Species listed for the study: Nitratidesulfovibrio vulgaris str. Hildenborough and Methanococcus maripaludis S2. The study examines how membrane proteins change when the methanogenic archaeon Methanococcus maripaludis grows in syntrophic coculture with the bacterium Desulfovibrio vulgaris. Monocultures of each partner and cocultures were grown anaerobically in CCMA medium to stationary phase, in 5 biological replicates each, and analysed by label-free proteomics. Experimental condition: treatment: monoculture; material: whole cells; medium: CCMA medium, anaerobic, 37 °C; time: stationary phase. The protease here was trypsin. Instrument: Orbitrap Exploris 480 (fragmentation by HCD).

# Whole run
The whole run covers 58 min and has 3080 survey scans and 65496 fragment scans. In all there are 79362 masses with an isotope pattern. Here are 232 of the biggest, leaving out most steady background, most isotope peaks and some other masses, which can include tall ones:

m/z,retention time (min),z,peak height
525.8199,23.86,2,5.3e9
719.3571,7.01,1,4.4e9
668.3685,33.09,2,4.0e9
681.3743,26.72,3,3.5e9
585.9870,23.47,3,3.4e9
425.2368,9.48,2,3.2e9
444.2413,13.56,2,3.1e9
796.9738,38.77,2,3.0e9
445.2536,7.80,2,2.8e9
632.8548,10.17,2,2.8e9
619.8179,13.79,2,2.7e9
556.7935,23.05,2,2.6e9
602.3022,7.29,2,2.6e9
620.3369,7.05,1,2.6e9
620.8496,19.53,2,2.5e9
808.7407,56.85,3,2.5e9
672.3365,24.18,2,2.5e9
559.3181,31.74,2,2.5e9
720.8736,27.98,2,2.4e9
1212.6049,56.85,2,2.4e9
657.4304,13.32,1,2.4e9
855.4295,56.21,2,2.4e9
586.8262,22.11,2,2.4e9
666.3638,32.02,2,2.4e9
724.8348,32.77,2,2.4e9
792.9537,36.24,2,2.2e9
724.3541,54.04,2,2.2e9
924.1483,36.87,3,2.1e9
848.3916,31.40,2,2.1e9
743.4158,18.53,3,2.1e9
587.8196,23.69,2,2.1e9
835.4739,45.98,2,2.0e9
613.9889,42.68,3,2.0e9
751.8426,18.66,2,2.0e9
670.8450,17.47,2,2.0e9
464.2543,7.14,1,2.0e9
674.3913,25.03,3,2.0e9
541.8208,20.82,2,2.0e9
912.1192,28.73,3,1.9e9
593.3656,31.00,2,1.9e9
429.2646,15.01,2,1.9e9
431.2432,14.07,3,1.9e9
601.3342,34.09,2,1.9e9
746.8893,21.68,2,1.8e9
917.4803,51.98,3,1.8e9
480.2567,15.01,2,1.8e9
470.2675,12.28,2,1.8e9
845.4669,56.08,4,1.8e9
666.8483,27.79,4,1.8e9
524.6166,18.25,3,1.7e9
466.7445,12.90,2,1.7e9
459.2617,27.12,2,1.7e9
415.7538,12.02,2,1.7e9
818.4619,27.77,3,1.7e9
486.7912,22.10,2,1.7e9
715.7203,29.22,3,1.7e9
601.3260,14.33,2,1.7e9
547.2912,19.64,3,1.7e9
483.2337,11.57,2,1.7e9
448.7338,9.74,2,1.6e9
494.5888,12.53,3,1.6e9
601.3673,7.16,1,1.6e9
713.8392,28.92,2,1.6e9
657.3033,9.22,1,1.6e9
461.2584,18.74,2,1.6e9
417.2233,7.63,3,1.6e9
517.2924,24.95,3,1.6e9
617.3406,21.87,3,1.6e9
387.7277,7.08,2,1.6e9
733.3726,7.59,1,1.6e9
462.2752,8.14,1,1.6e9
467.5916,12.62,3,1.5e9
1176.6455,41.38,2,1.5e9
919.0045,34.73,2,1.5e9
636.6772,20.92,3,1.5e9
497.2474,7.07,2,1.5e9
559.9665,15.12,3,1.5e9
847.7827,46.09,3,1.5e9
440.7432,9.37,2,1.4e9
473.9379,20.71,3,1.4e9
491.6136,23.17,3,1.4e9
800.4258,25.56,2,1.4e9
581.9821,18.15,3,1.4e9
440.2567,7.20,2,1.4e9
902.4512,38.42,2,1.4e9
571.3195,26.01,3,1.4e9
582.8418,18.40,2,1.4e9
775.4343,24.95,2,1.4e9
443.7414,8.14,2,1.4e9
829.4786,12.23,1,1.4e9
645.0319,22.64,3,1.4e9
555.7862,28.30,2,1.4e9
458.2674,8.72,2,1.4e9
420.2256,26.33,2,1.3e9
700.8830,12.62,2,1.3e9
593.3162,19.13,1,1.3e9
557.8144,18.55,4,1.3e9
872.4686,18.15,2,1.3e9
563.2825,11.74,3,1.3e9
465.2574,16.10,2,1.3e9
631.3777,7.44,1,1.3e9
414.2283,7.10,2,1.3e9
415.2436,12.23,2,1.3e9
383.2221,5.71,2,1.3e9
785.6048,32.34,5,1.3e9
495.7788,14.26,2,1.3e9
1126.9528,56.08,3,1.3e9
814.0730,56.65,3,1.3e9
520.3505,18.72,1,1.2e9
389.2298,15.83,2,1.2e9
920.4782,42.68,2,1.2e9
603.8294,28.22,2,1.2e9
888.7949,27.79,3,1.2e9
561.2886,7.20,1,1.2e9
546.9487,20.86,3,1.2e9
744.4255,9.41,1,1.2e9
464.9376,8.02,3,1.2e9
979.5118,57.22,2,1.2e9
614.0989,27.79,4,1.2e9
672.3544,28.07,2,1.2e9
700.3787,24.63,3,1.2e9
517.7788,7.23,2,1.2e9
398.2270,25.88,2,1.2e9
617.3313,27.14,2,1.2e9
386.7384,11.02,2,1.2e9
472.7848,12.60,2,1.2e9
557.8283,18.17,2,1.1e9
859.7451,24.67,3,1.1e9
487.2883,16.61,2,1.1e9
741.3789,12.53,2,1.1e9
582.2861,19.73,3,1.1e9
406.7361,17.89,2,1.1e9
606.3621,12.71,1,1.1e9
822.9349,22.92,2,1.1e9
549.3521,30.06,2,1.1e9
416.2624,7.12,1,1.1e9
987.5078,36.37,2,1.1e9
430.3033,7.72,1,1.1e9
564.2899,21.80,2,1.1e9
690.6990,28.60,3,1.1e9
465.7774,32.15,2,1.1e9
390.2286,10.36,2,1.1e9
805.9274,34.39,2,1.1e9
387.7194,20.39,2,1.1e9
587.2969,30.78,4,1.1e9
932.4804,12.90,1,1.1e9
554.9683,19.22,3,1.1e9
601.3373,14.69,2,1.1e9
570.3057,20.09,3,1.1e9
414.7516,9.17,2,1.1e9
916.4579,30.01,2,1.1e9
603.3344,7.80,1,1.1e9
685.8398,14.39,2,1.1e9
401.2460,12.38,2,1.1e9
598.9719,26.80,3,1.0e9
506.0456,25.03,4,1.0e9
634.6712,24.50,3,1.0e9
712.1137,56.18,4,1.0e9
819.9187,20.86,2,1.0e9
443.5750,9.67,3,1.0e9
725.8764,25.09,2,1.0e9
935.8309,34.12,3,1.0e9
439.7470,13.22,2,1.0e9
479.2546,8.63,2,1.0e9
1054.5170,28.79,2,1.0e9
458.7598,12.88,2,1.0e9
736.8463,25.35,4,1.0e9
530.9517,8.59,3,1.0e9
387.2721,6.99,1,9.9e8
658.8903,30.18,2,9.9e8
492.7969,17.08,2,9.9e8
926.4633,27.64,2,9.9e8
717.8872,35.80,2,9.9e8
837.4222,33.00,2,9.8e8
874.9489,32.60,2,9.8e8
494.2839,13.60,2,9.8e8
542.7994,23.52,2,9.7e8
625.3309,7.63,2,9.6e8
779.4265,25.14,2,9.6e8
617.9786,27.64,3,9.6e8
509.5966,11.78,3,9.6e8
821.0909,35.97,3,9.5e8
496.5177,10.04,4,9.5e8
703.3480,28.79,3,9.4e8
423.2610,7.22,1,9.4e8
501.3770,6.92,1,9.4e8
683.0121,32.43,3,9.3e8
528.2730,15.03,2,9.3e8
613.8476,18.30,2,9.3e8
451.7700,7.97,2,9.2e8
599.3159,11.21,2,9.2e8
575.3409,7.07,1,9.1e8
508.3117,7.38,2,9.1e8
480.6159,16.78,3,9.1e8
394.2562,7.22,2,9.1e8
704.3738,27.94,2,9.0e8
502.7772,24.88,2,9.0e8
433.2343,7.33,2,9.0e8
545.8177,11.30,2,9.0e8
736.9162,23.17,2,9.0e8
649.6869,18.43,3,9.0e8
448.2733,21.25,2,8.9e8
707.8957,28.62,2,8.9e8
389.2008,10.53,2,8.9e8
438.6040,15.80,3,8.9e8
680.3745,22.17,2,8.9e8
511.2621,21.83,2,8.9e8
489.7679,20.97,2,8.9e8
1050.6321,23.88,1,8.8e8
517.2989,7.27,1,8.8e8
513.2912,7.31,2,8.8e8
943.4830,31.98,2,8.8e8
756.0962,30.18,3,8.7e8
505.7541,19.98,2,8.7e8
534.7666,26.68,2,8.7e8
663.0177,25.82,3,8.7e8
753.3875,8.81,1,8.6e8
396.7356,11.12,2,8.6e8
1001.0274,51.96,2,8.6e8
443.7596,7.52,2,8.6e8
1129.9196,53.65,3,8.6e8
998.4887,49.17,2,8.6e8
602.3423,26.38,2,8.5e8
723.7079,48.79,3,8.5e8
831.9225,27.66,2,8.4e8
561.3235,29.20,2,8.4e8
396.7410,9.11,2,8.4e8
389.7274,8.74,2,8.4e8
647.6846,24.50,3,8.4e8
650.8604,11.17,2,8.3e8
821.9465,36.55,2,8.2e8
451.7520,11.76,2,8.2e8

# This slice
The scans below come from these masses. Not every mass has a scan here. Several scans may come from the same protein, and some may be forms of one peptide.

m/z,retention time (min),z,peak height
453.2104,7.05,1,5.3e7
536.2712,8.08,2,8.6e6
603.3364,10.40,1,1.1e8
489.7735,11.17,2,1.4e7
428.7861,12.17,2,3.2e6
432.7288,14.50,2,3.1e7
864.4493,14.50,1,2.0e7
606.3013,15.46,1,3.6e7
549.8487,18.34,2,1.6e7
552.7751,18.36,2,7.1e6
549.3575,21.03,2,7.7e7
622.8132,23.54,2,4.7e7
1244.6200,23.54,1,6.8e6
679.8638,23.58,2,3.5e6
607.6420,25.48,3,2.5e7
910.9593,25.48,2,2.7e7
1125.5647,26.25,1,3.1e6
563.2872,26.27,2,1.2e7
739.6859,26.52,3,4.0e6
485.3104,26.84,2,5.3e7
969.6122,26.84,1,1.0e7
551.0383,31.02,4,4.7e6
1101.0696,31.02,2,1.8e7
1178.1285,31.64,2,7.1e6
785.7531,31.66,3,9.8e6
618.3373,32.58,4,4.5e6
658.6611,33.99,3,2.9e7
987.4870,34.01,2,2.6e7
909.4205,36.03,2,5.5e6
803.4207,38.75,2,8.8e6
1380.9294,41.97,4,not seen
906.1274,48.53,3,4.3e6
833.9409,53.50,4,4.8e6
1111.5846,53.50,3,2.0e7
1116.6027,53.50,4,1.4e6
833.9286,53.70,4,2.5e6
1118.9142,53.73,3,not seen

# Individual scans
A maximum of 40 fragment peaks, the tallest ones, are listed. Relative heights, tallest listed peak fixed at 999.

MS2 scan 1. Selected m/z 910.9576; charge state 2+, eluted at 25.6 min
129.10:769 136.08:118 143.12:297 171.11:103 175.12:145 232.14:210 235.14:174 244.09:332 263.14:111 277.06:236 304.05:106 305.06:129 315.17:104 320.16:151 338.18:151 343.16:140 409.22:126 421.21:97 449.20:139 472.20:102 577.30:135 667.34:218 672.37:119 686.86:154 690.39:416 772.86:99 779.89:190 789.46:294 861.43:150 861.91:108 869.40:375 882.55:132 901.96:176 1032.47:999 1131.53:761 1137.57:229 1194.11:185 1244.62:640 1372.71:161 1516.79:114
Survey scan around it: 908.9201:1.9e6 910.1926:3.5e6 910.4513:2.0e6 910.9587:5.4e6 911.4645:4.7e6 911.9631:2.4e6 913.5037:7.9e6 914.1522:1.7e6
Marked peaks:
- Imm-Y, 136.08
- y1, 175.12
- a2, 235.14
- b2, 263.14
- int GEK, 315.17
- b3, 320.16
- y2, 338.18
- a4, 421.21
- b4, 449.20
- b5, 577.30
- y5, 667.34
- b6-H2O, 672.37
- y11++, 686.86
- b6, 690.39
- y13++, 779.89
- b7, 789.46
- y14++, 861.43
- y7, 869.40
- parent-H2O++, 901.96
- y8, 1032.47
- y9, 1131.53
- y10, 1244.62
- y11, 1372.71
Best match: VYGEKLVYSDSIEYR
Probability: 99%

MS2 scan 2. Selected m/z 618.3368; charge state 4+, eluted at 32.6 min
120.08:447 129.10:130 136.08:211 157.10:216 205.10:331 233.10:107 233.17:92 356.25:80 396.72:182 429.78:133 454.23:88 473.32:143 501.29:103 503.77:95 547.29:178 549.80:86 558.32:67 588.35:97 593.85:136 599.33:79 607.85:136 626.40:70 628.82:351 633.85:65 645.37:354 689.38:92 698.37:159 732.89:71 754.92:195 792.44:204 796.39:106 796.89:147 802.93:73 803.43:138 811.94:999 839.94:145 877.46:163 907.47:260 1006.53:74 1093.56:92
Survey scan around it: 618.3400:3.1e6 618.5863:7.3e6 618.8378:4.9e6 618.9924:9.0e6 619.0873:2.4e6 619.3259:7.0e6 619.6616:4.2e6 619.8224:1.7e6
Marked peaks:
- Imm-F, 120.08
- Imm-Y, 136.08
- y7++, 396.72
- y8++, 454.23
- y4, 473.32
- b8++, 501.29
- y9++, 503.77
- y10++, 547.29
- b9-NH3++, 549.80
- b9++, 558.32
- y5, 588.35
- b10-NH3++, 599.33
- b10++, 607.85
- b5, 626.40
- y11++, 628.82
- y6, 645.37
- b11++, 689.38
- b12++, 732.89
- y7, 792.44
- b14++, 839.94
- y8, 907.47
- y9, 1006.53
- y10, 1093.56
Best match: IRVKEIFDNVYSVDFGDGLKR
Probability: 99%

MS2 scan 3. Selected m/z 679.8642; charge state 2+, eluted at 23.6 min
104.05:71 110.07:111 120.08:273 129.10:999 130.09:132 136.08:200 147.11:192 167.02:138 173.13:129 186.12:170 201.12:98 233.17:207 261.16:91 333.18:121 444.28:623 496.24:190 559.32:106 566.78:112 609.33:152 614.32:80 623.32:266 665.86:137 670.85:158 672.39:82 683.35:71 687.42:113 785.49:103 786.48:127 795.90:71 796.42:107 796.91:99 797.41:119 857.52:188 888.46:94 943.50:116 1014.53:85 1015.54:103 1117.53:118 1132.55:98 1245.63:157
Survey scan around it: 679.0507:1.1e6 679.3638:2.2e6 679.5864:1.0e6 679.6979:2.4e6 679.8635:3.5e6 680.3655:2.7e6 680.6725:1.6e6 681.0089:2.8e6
Marked peaks: no ion series assigned
Best match: unknown

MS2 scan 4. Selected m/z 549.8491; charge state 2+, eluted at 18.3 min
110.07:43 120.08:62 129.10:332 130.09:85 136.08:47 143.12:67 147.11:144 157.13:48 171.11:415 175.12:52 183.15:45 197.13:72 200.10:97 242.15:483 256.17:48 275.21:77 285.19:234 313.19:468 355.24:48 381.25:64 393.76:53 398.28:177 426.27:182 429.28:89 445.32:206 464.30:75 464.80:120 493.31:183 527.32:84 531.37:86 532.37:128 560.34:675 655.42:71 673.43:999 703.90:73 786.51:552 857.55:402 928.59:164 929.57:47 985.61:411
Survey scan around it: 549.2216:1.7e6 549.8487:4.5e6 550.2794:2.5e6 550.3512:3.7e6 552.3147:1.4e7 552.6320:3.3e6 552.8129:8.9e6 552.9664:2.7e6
Marked peaks:
- y1-H2O, 129.10
- y1-NH3, 130.09
- a2, 143.12
- y1, 147.11
- b2, 171.11
- int GAA, 200.10
- b3, 242.15
- int AAI, 256.17
- y2, 275.21
- a4, 285.19
- b4, 313.19
- y7++, 393.76
- a5, 398.28
- b5, 426.27
- y8++, 429.28
- y4, 445.32
- y9++, 464.80
- y10++, 493.31
- y5, 560.34
- y6, 673.43
- y7, 786.51
- y8, 857.55
- y9, 928.59
- y10, 985.61
Best match: LGAAIIN[Deamidated]GLKK
Probability: 99%

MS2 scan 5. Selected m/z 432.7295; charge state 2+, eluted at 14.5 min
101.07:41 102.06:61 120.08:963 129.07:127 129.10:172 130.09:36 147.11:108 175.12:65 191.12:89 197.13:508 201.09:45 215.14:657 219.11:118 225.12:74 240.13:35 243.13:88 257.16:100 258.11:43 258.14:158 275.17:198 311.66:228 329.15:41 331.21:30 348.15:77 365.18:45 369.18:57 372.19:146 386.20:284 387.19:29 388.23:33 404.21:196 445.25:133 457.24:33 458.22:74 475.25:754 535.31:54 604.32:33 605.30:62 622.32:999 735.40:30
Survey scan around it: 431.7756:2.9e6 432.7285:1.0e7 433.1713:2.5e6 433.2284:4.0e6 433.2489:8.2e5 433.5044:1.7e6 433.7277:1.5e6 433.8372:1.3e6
Marked peaks:
- Imm-Q, 101.07
- a1, 102.06
- Imm-F, 120.08
- y1-H2O, 129.10
- y1-NH3, 130.09
- y1, 147.11
- int FA-CO, 191.12
- int AE, 201.09
- a2, 215.14
- int FA, 219.11
- b2-H2O, 225.12
- b2, 243.13
- y2-H2O, 257.16
- int EQ, 258.11
- y2-NH3, 258.14
- y2, 275.17
- y5++, 311.66
- int AEQ, 329.15
- int FAE, 348.15
- b3-H2O, 372.19
- y3-H2O, 386.20
- y3-NH3, 387.19
- y3, 404.21
- y4-H2O, 457.24
- y4-NH3, 458.22
- y4, 475.25
- y5-NH3, 605.30
- y5, 622.32
- y6, 735.40
Best match: EIFAEQK
Probability: 98%

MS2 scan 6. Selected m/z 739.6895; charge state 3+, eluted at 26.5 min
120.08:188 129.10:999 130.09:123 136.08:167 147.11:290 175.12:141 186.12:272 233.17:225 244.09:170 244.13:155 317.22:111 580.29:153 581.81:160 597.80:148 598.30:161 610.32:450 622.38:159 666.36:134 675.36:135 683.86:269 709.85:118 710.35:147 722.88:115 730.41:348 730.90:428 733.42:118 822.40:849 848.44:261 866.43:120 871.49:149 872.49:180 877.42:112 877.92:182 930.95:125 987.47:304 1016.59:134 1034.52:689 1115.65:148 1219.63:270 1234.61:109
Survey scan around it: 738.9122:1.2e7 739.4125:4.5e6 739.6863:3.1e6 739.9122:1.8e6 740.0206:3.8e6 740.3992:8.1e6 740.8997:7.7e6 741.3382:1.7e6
Marked peaks:
- Imm-F, 120.08
- Imm-Y, 136.08
- y1, 175.12
- b3, 244.13
- y5, 580.29
- y12++, 709.85
- y12++ iso1, 710.35
- y14++, 822.40
- y15-H2O++, 877.42
- y15-NH3++, 877.92
- y17++, 987.47
Best match: SGVSDQPQGFEETFKGAYNR
Probability: 55%
Runners-up: SGVSNQPQGFEETFKGAYNR at M+1 (25%)
More than one sequence is compatible with the scan.
Probable second peptide in the scan: LFGKWDSETVAVK, 2+, precursor 740.40. Ions: y1 147.11, y3 317.22, y7 733.42, y8 848.44, y9 1034.52, y11 1219.63

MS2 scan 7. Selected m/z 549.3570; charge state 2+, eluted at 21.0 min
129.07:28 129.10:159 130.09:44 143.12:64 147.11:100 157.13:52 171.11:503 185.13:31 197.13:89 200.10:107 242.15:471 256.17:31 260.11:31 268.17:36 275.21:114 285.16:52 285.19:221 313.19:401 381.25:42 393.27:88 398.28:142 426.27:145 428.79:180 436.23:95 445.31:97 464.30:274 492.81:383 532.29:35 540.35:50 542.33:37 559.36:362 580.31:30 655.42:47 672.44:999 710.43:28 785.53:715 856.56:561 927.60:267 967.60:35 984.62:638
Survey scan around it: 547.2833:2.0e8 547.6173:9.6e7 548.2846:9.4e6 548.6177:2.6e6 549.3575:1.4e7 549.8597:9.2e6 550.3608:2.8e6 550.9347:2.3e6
Against scan 4, the neutral mass is about 0.98 Da lighter. Shared peaks include that scan's b2, b3, b4, b5, y1, y2 and y4. Moved by the same mass, divided by the ion's charge: that scan's y5 to 559.36, y6 to 672.44, y7 to 785.53, y7++ to 393.27, y8 to 856.56.
Marked peaks:
- int GA, 129.07
- y1-H2O, 129.10
- y1-NH3, 130.09
- a2, 143.12
- y1, 147.11
- int AI-CO, 157.13
- b2, 171.11
- int AI, 185.13
- int GAA, 200.10
- b3, 242.15
- int AAI, 256.17
- y2, 275.21
- int ING, 285.16
- a4, 285.19
- b4, 313.19
- y7++, 393.27
- b5, 426.27
- y8++, 428.79
- y4, 445.31
- y9++, 464.30
- y10++, 492.81
- parent-H2O++, 540.35
- y5-NH3, 542.33
- y5, 559.36
- y6-NH3, 655.42
- y6, 672.44
- y7, 785.53
- y8, 856.56
- y9, 927.60
- y10-NH3, 967.60
- y10, 984.62
Best match: LGAAIINGLKK
Probability: 99%

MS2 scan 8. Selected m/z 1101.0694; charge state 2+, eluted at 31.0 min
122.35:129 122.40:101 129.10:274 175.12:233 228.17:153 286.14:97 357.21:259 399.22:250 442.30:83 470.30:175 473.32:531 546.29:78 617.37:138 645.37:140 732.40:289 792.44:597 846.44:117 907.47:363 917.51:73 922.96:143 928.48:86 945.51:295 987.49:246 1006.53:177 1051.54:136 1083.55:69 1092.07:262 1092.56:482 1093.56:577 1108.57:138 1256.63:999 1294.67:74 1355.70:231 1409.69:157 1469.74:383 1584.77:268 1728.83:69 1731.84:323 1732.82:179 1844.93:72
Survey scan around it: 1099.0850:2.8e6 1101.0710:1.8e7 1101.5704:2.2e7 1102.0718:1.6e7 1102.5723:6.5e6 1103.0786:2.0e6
Compared with scan 2, the neutral mass is about 269.19 Da lighter. The peaks in common include scan 2's y4, y6, y7, y8, y9 and y10. Shifted by that mass: scan 2's b5 to 357.21 (b3 here).
Marked peaks:
- y1, 175.12
- b2, 228.17
- int DGL, 286.14
- b3, 357.21
- a4, 442.30
- b4, 470.30
- y4, 473.32
- b5, 617.37
- y6, 645.37
- b6, 732.40
- y7, 792.44
- b7, 846.44
- y8, 907.47
- a8, 917.51
- y16++, 922.96
- b8-NH3, 928.48
- b8, 945.51
- y17++, 987.49
- y9, 1006.53
- y18++, 1051.54
- parent-H2O++, 1092.07
- parent-NH3++, 1092.56
- y10, 1093.56
- b9, 1108.57
- y11, 1256.63
- b11, 1294.67
- y12, 1355.70
- b12, 1409.69
- y13, 1469.74
- y14, 1584.77
- b15, 1728.83
- y15, 1731.84
- y16, 1844.93
Best match: VKEIFDNVYSVDFGDGLKR
Probability: 99%

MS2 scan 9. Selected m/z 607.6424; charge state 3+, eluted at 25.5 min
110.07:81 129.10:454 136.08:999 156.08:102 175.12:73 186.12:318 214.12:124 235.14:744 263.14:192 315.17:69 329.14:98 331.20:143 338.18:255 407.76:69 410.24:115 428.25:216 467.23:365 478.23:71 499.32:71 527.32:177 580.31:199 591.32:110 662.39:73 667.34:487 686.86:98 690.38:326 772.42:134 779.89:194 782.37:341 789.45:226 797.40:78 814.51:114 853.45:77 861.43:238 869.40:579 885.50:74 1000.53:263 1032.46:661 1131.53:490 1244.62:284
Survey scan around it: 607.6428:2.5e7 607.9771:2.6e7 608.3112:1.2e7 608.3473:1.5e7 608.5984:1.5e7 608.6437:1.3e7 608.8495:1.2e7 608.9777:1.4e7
Same neutral mass as scan 1, at another charge and at about the same time. The peaks in common include scan 1's y5, y7, y8, y9, y10, y11++, y13++ and y14++.
Marked peaks:
- Imm-Y, 136.08
- y1, 175.12
- a2, 235.14
- b2, 263.14
- int GEK, 315.17
- y2, 338.18
- int GEKL, 428.25
- y3, 467.23
- int YGEK, 478.23
- y4, 580.31
- a6, 662.39
- y5, 667.34
- y11++, 686.86
- b6, 690.38
- b7-NH3, 772.42
- y13++, 779.89
- y6, 782.37
- b7, 789.45
- y14++, 861.43
- y7, 869.40
- y8, 1032.46
- y9, 1131.53
- y10, 1244.62
Best match: VYGEKLVYSDSIEYR
Probability: 99%

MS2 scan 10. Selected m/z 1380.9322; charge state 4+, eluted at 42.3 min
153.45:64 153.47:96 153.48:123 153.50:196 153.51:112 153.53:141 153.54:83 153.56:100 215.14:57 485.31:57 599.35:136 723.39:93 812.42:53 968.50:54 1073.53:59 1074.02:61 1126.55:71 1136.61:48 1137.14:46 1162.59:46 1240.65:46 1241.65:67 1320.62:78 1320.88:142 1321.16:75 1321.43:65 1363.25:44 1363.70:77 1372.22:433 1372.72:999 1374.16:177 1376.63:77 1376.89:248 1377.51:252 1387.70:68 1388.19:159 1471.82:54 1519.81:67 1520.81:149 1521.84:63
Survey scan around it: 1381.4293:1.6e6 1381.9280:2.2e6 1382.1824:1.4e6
Marked peaks: no ion series assigned
Best match: no confident match

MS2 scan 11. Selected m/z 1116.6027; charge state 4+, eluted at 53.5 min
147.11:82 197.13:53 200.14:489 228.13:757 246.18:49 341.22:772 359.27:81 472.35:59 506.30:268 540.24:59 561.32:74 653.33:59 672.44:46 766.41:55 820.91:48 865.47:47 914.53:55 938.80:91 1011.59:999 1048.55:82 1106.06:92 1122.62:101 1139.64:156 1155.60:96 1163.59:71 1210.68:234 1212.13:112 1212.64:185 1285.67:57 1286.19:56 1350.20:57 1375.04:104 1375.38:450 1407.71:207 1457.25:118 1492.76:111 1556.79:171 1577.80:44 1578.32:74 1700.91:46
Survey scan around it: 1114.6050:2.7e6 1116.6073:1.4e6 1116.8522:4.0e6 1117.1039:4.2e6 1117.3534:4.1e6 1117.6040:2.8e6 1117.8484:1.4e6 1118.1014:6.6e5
Marked peaks:
- y1, 147.11
- int PV, 197.13
- a2, 200.14
- b2, 228.13
- y2, 246.18
- b3, 341.22
- y3, 359.27
- y4, 472.35
- y9++, 506.30
- int PNQAE, 540.24
- y10-H2O++, 561.32
- int PNQAEI, 653.33
- y6, 672.44
- y8, 914.53
- y9, 1011.59
- y10-NH3, 1122.62
- y10, 1139.64
- y11, 1210.68
- y37+++, 1375.04
- y37+++ iso1, 1375.38
- b28++, 1577.80
Best match: NLIPVLGDANRPQDYSNIVEKVDVIFEDVAQPNQAEILVK
Probability: 90%

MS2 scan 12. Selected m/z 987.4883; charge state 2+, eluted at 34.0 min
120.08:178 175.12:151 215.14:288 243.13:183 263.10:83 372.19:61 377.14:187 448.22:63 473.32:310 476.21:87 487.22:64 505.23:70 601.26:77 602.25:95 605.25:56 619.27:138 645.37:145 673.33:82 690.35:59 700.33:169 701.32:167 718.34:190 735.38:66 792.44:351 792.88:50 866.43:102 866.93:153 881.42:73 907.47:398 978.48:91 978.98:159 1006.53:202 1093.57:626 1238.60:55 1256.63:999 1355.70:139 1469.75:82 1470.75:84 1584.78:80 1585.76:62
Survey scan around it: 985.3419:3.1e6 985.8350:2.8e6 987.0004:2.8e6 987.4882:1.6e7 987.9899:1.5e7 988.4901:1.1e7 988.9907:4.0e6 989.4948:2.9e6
Relative to scan 8, this peptide measures about 227.16 Da lighter. Recurring here: scan 8's y7, y8, y9, y10, y11, y12, y13 and y14. Shifted by that mass: scan 8's b4 to 243.13 (b2 here), b6 to 505.23 (b4 here), b7 to 619.27 (b5 here), b8 to 718.34 (b6 here).
Marked peaks:
- Imm-F, 120.08
- y1, 175.12
- a2, 215.14
- b2, 243.13
- int FD, 263.10
- b3-H2O, 372.19
- int FDN, 377.14
- y4, 473.32
- b4-H2O, 487.22
- b4, 505.23
- b5-H2O, 601.26
- b5-NH3, 602.25
- b5, 619.27
- y6, 645.37
- a6, 690.35
- b6-H2O, 700.33
- b6-NH3, 701.32
- b6, 718.34
- y13++, 735.38
- y7, 792.44
- y14++, 792.88
- y15++, 866.43
- y15++ iso1, 866.93
- y8, 907.47
- parent-H2O++, 978.48
- parent-NH3++, 978.98
- y9, 1006.53
- y10, 1093.57
- y11, 1256.63
- y12, 1355.70
- y13, 1469.75
- y13 iso1, 1470.75
- y14, 1584.78
Best match: EIFDNVYSVDFGDGLKR
Probability: 99%

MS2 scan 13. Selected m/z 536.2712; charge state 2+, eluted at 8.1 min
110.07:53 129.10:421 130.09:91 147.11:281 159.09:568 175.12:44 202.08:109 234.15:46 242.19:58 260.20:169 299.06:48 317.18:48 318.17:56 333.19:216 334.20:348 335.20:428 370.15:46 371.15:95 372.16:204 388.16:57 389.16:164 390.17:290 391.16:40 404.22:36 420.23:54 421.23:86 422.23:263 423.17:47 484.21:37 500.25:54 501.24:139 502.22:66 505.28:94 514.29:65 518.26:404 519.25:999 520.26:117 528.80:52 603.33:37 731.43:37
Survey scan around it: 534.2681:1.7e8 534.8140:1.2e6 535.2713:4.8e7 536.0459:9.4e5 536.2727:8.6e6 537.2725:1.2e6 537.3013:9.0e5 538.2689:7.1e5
Marked peaks: no ion series assigned
Best match: unassigned

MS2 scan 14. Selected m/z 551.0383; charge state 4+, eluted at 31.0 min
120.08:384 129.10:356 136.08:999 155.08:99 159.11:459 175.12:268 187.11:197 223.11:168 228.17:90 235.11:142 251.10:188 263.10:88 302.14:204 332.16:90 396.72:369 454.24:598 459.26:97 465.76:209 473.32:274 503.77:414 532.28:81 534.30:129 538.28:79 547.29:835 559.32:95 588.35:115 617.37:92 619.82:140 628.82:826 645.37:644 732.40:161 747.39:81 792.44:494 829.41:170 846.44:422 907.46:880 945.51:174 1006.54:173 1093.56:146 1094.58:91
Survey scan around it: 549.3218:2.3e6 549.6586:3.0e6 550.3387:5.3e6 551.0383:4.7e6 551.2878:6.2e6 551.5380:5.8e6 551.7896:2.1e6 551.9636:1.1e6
The same neutral mass as scan 8, in a different charge state and at about the same time. Shared peaks include scan 8's b8, y1, y4, y6, y7, y8, y9 and y10.
Marked peaks:
- Imm-F, 120.08
- Imm-Y, 136.08
- int SV-CO, 159.11
- y1, 175.12
- int SV, 187.11
- int YS-CO, 223.11
- b2, 228.17
- int FD-CO, 235.11
- int YS, 251.10
- int FD, 263.10
- int SVD, 302.14
- y7++, 396.72
- y8++, 454.24
- y4, 473.32
- y9++, 503.77
- y10-H2O++, 538.28
- y10++, 547.29
- y5, 588.35
- b5, 617.37
- y11-H2O++, 619.82
- y11++, 628.82
- y6, 645.37
- y7, 792.44
- b7-NH3, 829.41
- b7, 846.44
- y8, 907.46
- b8, 945.51
- y9, 1006.54
- y10, 1093.56
Best match: VKEIFDNVYSVDFGDGLKR
Probability: 99%

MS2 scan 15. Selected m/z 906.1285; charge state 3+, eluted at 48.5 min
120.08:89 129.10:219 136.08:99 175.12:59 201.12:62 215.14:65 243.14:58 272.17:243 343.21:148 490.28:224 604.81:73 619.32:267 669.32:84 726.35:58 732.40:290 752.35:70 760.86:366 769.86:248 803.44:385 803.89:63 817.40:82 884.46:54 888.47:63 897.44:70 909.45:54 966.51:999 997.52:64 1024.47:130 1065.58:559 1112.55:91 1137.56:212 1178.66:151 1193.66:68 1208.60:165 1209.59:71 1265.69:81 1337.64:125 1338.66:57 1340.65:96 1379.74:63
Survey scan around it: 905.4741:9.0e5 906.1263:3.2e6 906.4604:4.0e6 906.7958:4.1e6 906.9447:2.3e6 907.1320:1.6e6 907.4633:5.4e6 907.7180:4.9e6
Marked peaks:
- Imm-F, 120.08
- Imm-Y, 136.08
- y1, 175.12
- int SL, 201.12
- int LE-CO, 215.14
- int LE, 243.14
- y2, 272.17
- y3, 343.21
- y4, 490.28
- b13++, 604.81
- y5, 619.32
- b14++, 669.32
- b15++, 726.35
- y6, 732.40
- b16-H2O++, 760.86
- b16++, 769.86
- y7, 803.44
- b17-H2O++, 817.40
- b10, 909.45
- y8, 966.51
- b11, 1024.47
- y9, 1065.58
- b12, 1137.56
- y10, 1178.66
- b13, 1208.60
- y11, 1265.69
- b14, 1337.64
- y12, 1379.74
Best match: SAGTTPSHVADIAENSLVYALEFAPR
Probability: 99%

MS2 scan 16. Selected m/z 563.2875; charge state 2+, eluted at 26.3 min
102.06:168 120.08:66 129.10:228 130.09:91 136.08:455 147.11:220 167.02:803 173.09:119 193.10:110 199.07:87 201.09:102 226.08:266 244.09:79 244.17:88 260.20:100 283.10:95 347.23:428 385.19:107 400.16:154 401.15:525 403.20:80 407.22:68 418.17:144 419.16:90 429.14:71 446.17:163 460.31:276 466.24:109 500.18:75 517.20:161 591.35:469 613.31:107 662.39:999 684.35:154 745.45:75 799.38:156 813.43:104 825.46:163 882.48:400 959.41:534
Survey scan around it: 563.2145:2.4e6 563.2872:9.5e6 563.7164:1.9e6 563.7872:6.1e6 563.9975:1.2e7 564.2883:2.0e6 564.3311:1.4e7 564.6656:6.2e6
Marked peaks:
- a1, 102.06
- y1-H2O, 129.10
- y1-NH3, 130.09
- Imm-Y, 136.08
- y1, 147.11
- b2-H2O, 226.08
- b2, 244.09
- y2, 260.20
- b3-H2O, 283.10
- y3, 347.23
- int AMIS, 403.20
- b4-H2O, 446.17
- y4, 460.31
- b5-H2O, 517.20
- y5, 591.35
- y6, 662.39
- y7, 825.46
- y8, 882.48
Best match: ENGYAMISIK
Probability: 99%

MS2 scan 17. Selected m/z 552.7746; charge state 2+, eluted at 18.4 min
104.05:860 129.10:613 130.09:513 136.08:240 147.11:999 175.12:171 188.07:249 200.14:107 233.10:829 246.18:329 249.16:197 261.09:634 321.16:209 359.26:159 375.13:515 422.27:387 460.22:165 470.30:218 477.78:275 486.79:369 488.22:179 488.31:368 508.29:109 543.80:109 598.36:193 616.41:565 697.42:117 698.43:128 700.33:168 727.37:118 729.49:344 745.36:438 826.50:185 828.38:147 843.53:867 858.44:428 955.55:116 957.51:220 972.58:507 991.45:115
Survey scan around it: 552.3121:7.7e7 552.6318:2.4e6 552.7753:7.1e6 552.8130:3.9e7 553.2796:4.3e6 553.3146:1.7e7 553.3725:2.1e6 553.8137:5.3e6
Marked peaks:
- Imm-M, 104.05
- y1-H2O, 129.10
- y1-NH3, 130.09
- Imm-Y, 136.08
- y1, 147.11
- a2, 249.16
- y6, 700.33
- y7, 828.38
- y8, 991.45
Best match: IYQMTTYGK
Probability: 99%
Probable second peptide in the scan: MENLKEIVK, 2+, precursor 552.31. Ions: y2 246.18, b2 261.09, y3 359.26, b3 375.13, b4 488.22, y4 488.31, y5 616.41, y6 729.49, b6 745.36, y7 843.53, b7 858.44, b8 957.51, y8 972.58

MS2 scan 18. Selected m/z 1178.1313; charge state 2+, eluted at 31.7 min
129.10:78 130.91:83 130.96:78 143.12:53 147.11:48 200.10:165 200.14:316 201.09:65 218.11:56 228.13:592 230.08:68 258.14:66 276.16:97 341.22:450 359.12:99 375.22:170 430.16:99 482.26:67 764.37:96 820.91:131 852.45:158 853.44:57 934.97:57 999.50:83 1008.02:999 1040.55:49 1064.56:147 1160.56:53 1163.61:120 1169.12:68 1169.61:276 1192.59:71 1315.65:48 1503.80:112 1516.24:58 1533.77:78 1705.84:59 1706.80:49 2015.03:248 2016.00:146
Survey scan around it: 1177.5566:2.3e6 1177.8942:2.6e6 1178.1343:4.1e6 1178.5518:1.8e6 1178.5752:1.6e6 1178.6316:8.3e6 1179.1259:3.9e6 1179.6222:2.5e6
Compared with scan 11, the neutral mass is about 2108.13 Da lighter. Shared peaks include that scan's b2, b3 and y1.
Marked peaks:
- y1-H2O, 129.10
- y1, 147.11
- a2, 200.14
- b2, 228.13
- y2-H2O, 258.14
- y2, 276.16
- b3, 341.22
- y3, 375.22
- int PVLGD, 482.26
- y7, 852.45
- y18-NH3++, 999.50
- y18++, 1008.02
- b19++, 1040.55
- y19++, 1064.56
- parent-H2O++, 1169.12
- parent-NH3++, 1169.61
- y10, 1192.59
- b14, 1503.80
- y13, 1533.77
- y18, 2015.03
Best match: NLIPVLGDANRPQDYSNIVEK
Probability: 90%

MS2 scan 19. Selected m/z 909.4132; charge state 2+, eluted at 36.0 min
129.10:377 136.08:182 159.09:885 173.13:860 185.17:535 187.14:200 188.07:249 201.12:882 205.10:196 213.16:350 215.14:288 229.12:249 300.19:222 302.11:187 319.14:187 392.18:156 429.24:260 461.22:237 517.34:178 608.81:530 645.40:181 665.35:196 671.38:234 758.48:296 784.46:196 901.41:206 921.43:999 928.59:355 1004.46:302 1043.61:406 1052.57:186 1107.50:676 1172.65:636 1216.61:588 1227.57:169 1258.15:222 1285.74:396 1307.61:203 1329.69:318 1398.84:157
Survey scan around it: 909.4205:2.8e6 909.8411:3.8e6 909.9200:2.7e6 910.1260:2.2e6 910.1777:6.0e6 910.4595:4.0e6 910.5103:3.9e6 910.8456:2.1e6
Marked peaks:
- Imm-Y, 136.08
- Imm-W, 159.09
- a2, 173.13
- b2, 201.12
- y1, 205.10
- b3, 300.19
- y2-NH3, 302.11
- y2, 319.14
- int VEY, 392.18
- b4, 429.24
Best match: TVVEYLKDYDSADNW
Probability: 90%
Probable second peptide in the scan: IVSENKITESDILIEDGIIQKIEK, 3+, precursor 909.84. Ions: b2 213.16, y4 517.34, y5 645.40, y6 758.48, b7 784.46, y8 928.59, y9 1043.61, y10 1172.65, b11 1216.61, y11 1285.74, b12 1329.69

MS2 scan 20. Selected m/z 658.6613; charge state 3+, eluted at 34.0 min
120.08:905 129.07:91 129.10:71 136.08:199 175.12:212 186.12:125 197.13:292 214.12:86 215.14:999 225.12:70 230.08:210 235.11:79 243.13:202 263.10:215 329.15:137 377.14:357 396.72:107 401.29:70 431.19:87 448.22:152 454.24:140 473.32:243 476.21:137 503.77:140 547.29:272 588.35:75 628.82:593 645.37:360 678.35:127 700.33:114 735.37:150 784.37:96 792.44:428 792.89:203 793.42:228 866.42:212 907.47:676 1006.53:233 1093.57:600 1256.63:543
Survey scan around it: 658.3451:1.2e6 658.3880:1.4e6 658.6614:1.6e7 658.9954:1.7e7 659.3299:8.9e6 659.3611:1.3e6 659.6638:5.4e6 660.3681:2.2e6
The same neutral mass as scan 12, in a different charge state and at about the same time. Shared peaks include scan 12's y7, y8, y9, y10, y11, y13++, y14++ and y15++.
Marked peaks:
- Imm-F, 120.08
- Imm-Y, 136.08
- y1, 175.12
- int NV-CO, 186.12
- int NV, 214.12
- a2, 215.14
- b2-H2O, 225.12
- int DN, 230.08
- int FD-CO, 235.11
- b2, 243.13
- int FD, 263.10
- int DNV, 329.15
- int FDN, 377.14
- y7++, 396.72
- y8++, 454.24
- y4, 473.32
- int FDNV, 476.21
- y9++, 503.77
- y10++, 547.29
- y5, 588.35
- y11++, 628.82
- y6, 645.37
- y12++, 678.35
- b6-H2O, 700.33
- y13++, 735.37
- y14-NH3++, 784.37
- y7, 792.44
- y14++, 792.89
- y15++, 866.42
- y8, 907.47
- y9, 1006.53
- y10, 1093.57
- y11, 1256.63
Best match: EIFDNVYSVDFGDGLKR
Probability: 99%

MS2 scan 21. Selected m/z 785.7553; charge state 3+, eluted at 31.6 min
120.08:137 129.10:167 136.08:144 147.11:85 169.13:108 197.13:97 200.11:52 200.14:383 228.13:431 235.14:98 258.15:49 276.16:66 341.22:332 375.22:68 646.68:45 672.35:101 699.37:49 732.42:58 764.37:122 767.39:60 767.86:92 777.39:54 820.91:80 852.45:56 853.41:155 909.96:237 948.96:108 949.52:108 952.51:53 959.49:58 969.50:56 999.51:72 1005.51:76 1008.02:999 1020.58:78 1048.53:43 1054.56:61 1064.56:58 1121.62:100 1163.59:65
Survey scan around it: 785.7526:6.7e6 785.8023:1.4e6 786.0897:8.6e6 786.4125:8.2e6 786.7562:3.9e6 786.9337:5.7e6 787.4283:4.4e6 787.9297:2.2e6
The same neutral mass as scan 18, in a different charge state and at about the same time. Recurring here: that scan's b2, b3, y1, y2, y3, y7, y18++ and y19++.
Marked peaks:
- y1-H2O, 129.10
- Imm-Y, 136.08
- y1, 147.11
- int PV-CO, 169.13
- int PV, 197.13
- a2, 200.14
- b2, 228.13
- y2-H2O, 258.15
- y2, 276.16
- b3, 341.22
- y3, 375.22
- y18+++, 672.35
- y13++, 767.39
- y7, 852.45
- y15++, 853.41
- y16++, 909.96
- y17++, 959.49
- y18-NH3++, 999.51
- y18++, 1008.02
- y19++, 1064.56
Best match: NLIPVLGDANRPQDYSNIVEK
Probability: 99%

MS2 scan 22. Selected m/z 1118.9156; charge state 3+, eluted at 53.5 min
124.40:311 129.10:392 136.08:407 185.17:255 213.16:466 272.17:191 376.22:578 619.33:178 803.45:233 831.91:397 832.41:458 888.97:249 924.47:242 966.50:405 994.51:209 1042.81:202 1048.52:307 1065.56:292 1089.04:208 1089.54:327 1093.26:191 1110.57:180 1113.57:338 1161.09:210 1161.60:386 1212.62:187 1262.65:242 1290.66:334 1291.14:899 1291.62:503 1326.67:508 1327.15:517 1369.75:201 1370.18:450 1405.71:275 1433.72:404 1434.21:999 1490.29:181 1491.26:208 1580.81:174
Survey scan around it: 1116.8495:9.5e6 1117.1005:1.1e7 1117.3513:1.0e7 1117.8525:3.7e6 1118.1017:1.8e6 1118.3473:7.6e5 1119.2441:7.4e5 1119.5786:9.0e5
Marked peaks:
- Imm-Y, 136.08
- a2, 185.17
- b2, 213.16
- y2, 272.17
- b3, 376.22
- y5, 619.33
- y7, 803.45
- b17++, 831.91
- b17++ iso1, 832.41
- y8, 966.50
- y9, 1065.56
- b22++, 1089.04
- b22++ iso1, 1089.54
- b12-H2O, 1113.57
- y21++, 1161.09
- y24++, 1290.66
- y28++, 1433.72
- y28++ iso1, 1434.21
Best match: VLYLGASAGTTPSHVADIAENSLVYALEFAPR, carrying a sodium ion in place of a proton (+21.982 Da) at an undetermined site
Probability: 40%

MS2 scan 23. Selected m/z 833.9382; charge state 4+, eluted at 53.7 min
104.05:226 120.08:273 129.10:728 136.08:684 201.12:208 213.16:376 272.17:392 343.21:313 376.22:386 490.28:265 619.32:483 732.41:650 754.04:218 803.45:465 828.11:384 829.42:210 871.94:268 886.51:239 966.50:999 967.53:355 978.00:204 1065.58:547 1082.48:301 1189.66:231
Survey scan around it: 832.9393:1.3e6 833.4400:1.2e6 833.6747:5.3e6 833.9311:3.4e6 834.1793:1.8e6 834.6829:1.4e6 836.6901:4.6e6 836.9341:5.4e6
Relative to scan 15, this peptide measures about 616.36 Da heavier. Shared peaks include scan 15's y2, y3, y4, y5, y6, y7, y8 and y9.
Marked peaks:
- Imm-F, 120.08
- Imm-Y, 136.08
- int SL, 201.12
- b2, 213.16
- y2, 272.17
- y3, 343.21
- b3, 376.22
- y4, 490.28
- y5, 619.32
- y6, 732.41
- y7, 803.45
- parent-H2O++++, 829.42
- y8, 966.50
- y9, 1065.58
Best match: VLYLGASAGTTPSHVADIAENSLVYALEFAPR
Probability: 90%

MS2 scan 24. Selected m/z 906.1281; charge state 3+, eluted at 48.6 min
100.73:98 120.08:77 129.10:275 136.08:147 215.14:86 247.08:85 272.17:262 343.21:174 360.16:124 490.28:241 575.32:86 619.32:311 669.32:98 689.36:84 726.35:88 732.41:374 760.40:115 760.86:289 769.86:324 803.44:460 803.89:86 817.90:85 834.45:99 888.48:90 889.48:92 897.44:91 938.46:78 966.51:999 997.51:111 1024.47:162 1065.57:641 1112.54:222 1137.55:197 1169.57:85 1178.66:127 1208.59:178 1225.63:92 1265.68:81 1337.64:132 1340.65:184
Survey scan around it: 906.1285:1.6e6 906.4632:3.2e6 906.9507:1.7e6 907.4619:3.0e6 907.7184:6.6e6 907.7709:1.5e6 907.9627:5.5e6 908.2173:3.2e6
Same precursor as scan 15 and at about the same time. Shared peaks include that scan's y4, y5, y6, y7, y8, y9, y10 and y11.
Marked peaks:
- Imm-F, 120.08
- Imm-Y, 136.08
- y2, 272.17
- y3, 343.21
- y4, 490.28
- y5, 619.32
- b14++, 669.32
- b15++, 726.35
- y6, 732.41
- b16-H2O++, 760.86
- b16++, 769.86
- y7, 803.44
- y8, 966.51
- b11, 1024.47
- y9, 1065.57
- b12, 1137.55
- y10, 1178.66
- b13, 1208.59
- y11, 1265.68
- b14, 1337.64
Best match: SAGTTPSHVADIAENSLVYALEFAPR
Probability: 99%

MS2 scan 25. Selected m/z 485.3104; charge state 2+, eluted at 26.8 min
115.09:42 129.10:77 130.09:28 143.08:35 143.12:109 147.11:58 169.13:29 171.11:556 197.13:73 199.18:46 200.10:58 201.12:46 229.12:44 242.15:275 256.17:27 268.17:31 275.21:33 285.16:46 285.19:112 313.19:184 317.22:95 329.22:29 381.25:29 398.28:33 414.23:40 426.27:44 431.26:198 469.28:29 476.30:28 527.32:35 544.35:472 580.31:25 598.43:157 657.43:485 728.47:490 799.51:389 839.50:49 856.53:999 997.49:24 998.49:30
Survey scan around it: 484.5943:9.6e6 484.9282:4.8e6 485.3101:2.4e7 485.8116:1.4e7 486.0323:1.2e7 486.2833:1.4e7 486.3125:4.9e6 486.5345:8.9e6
Compared with scan 7, the neutral mass is about 128.09 Da lighter. Recurring here: scan 7's b2, b3, b4, b5 and y1. Shifted by that mass, divided by the ion's charge: scan 7's y4 to 317.22 (y3 here), y5 to 431.26 (y4 here), y6 to 544.35 (y5 here), y7 to 657.43 (y6 here), y7++ to 329.22 (y6++ here).
Marked peaks:
- int AA-CO, 115.09
- y1-H2O, 129.10
- y1-NH3, 130.09
- int AA, 143.08
- a2, 143.12
- y1, 147.11
- b2, 171.11
- int GAA, 200.10
- b3, 242.15
- int AAI, 256.17
- int ING, 285.16
- a4, 285.19
- b4, 313.19
- y3, 317.22
- y6++, 329.22
- a5, 398.28
- y4-NH3, 414.23
- b5, 426.27
- y4, 431.26
- parent-H2O++, 476.30
- y5-NH3, 527.32
- y5, 544.35
- y6, 657.43
- y7, 728.47
- y8, 799.51
- y9-NH3, 839.50
- y9, 856.53
Best match: LGAAIINGLK
Probability: 99%

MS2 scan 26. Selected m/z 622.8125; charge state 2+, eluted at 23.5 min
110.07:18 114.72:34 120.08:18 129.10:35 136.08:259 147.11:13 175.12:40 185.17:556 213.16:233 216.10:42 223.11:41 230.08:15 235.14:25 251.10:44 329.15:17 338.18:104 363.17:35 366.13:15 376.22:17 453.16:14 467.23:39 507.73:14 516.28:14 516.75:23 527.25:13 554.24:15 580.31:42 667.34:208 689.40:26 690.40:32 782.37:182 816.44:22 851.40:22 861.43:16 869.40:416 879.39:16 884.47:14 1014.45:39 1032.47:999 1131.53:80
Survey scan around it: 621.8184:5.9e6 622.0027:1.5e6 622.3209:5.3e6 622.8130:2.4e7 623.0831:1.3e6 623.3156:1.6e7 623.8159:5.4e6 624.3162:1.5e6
Relative to scan 1, the neutral mass is about 576.29 Da lighter. Recurring here: scan 1's y1, y2, y5, y7, y8 and y9. Moved by the same mass: that scan's b7 to 213.16 (b2 here).
Marked peaks:
- Imm-Y, 136.08
- y1, 175.12
- a2, 185.17
- b2, 213.16
- int YS-CO, 223.11
- int YS, 251.10
- y2, 338.18
- int YSD, 366.13
- b3, 376.22
- int YSDS, 453.16
- y3, 467.23
- y8-H2O++, 507.73
- y4, 580.31
- y5, 667.34
- y6, 782.37
- y7-H2O, 851.40
- y7, 869.40
- y8-H2O, 1014.45
- y8, 1032.47
- y9, 1131.53
Best match: LVYSDSIEYR
Probability: 99%

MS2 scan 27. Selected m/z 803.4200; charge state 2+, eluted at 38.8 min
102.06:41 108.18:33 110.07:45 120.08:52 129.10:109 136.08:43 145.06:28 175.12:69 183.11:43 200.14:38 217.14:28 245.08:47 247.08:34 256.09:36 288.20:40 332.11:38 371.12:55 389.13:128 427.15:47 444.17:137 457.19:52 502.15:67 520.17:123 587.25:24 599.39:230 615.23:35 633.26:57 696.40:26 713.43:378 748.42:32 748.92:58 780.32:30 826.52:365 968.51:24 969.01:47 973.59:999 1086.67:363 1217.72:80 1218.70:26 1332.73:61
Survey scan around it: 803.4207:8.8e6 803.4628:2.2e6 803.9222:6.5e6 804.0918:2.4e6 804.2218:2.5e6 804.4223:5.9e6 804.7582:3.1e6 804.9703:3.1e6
Marked peaks:
- Imm-E, 102.06
- Imm-F, 120.08
- b2, 145.06
- y1, 175.12
- int ED, 245.08
- int DM, 247.08
- b3-H2O, 256.09
- y2, 288.20
- int SED, 332.11
- b4-H2O, 371.12
- b4, 389.13
- b5, 520.17
- y5, 599.39
- b6, 633.26
- y6-NH3, 696.40
- y6, 713.43
- b7, 780.32
- y7, 826.52
- y8, 973.59
- y9, 1086.67
- y10, 1217.72
- y11, 1332.73
Best match: GSEDMIFINPTIIR
Probability: 99%

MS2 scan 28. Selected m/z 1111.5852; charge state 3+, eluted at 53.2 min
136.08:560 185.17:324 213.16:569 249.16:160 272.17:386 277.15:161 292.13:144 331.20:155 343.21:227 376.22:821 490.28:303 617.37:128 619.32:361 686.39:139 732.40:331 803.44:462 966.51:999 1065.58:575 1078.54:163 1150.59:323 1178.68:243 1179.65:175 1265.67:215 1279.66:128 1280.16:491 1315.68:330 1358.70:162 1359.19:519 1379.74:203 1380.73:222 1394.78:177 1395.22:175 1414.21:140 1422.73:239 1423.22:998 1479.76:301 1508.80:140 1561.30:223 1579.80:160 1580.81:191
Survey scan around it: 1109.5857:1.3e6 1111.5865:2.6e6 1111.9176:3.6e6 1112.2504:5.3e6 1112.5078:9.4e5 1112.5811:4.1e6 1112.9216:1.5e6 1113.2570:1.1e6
Same neutral mass as scan 23, in a different charge state and at about the same time. The peaks in common include that scan's y2, y3, y4, y5, y6, y7, y8 and y9.
Marked peaks:
- Imm-Y, 136.08
- a2, 185.17
- b2, 213.16
- int LY-CO, 249.16
- y2, 272.17
- int LY, 277.15
- y3, 343.21
- b3, 376.22
- y4, 490.28
- b6, 617.37
- y5, 619.32
- b7-H2O, 686.39
- y6, 732.40
- y7, 803.44
- y8, 966.51
- y9, 1065.58
- y10, 1178.68
- y24++, 1279.66
- y26++, 1358.70
- y12, 1379.74
- y28-NH3++, 1414.21
- y28++, 1422.73
- y13, 1508.80
- y14, 1579.80
- y14 iso1, 1580.81
Best match: VLYLGASAGTTPSHVADIAENSLVYALEFAPR
Probability: 99%

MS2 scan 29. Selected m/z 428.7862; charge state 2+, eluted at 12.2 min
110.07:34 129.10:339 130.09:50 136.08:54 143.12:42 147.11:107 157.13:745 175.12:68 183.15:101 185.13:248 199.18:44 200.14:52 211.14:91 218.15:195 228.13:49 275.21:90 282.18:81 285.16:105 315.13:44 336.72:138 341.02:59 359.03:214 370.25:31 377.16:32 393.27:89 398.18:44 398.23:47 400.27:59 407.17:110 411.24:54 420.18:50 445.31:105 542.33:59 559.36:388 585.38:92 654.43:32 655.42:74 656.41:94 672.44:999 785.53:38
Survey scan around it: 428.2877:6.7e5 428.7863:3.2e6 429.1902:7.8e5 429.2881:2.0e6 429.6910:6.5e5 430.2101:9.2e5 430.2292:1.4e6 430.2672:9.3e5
Against scan 7, the neutral mass is about 241.14 Da lighter. The peaks in common include that scan's y1, y2, y4, y5, y6, y7 and y7++. Shifted by that mass: scan 7's b5 to 185.13 (b2 here).
Marked peaks:
- y1-H2O, 129.10
- y1-NH3, 130.09
- y1, 147.11
- a2, 157.13
- b2, 185.13
- int IN-CO, 200.14
- int IN, 228.13
- y2, 275.21
- int ING, 285.16
- y6++, 336.72
- y7++, 393.27
- y4, 445.31
- y5-NH3, 542.33
- y5, 559.36
- y6-NH3, 655.42
- y6, 672.44
- y7, 785.53
Best match: AIINGLKK
Probability: 99%

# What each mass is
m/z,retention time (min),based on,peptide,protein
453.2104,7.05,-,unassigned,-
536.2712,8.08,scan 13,unassigned,-
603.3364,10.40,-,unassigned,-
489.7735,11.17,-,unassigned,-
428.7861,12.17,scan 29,AIINGLKK,flpA
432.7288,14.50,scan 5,EIFAEQK,flpA
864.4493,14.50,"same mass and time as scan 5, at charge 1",EIFAEQK,flpA
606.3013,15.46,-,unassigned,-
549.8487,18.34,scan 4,LGAAIIN[Deamidated]GLKK,flpA
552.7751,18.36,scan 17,IYQMTTYGK,Conserved hypothetical archeal protein (Q6LWJ1)
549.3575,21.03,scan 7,LGAAIINGLKK,flpA
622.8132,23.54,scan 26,LVYSDSIEYR,flpA
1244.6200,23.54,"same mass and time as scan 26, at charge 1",LVYSDSIEYR,flpA
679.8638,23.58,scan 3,unassigned,-
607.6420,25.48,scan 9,VYGEKLVYSDSIEYR,flpA
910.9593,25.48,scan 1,VYGEKLVYSDSIEYR,flpA
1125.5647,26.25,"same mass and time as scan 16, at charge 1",ENGYAMISIK,flpA
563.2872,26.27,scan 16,ENGYAMISIK,flpA
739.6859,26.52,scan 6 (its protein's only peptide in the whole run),SGVSDQPQGFEETFKGAYNR (uncertain),"Probable inosine/xanthosine triphosphatase (Q6M081), if the peptide is right (rests on one peptide)"
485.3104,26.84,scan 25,LGAAIINGLK,flpA
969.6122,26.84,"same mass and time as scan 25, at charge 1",LGAAIINGLK,flpA
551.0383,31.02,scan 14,VKEIFDNVYSVDFGDGLKR,flpA
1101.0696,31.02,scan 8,VKEIFDNVYSVDFGDGLKR,flpA
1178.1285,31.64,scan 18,NLIPVLGDANRPQDYSNIVEK,flpA
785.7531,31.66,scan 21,NLIPVLGDANRPQDYSNIVEK,flpA
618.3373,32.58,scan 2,IRVKEIFDNVYSVDFGDGLKR,flpA
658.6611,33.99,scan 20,EIFDNVYSVDFGDGLKR,flpA
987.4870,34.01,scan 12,EIFDNVYSVDFGDGLKR,flpA
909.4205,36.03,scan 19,TVVEYLKDYDSADNW,Conserved hypothetical archeal protein (Q6LWJ1)
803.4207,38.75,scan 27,GSEDMIFINPTIIR,Conserved hypothetical archeal protein (Q6LWJ1)
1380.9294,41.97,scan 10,unassigned,-
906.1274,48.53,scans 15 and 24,SAGTTPSHVADIAENSLVYALEFAPR,flpA
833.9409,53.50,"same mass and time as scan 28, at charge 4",VLYLGASAGTTPSHVADIAENSLVYALEFAPR,flpA
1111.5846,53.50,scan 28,VLYLGASAGTTPSHVADIAENSLVYALEFAPR,flpA
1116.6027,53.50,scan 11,NLIPVLGDANRPQDYSNIVEKVDVIFEDVAQPNQAEILVK,flpA
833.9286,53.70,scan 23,VLYLGASAGTTPSHVADIAENSLVYALEFAPR,flpA
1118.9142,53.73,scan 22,"VLYLGASAGTTPSHVADIAENSLVYALEFAPR plus a sodium ion in place of a proton (+21.982 Da), site not determined (only a guess)","flpA, if the peptide is right"

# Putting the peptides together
- Scans 1, 2, 4, 5, 7, 8, 9, 11, 12, 14, 15, 16, 18, 20, 21, 23, 24, 25, 26, 28 and 29: 14 peptides of Fibrillarin-like rRNA/tRNA 2'-O-methyltransferase (flpA, Q6LZM7). These scans cover residues 4-24, 36-50, 59-69, 78-109, 123-162, 170-179 and 191-197 of its 230 residues. Scan 22 may belong here too.
- Scans 17, 19 and 27: 3 peptides of Conserved hypothetical archeal protein (MMP1718, Q6LWJ1). These scans cover residues 2-15 and 87-110 of its 110 residues.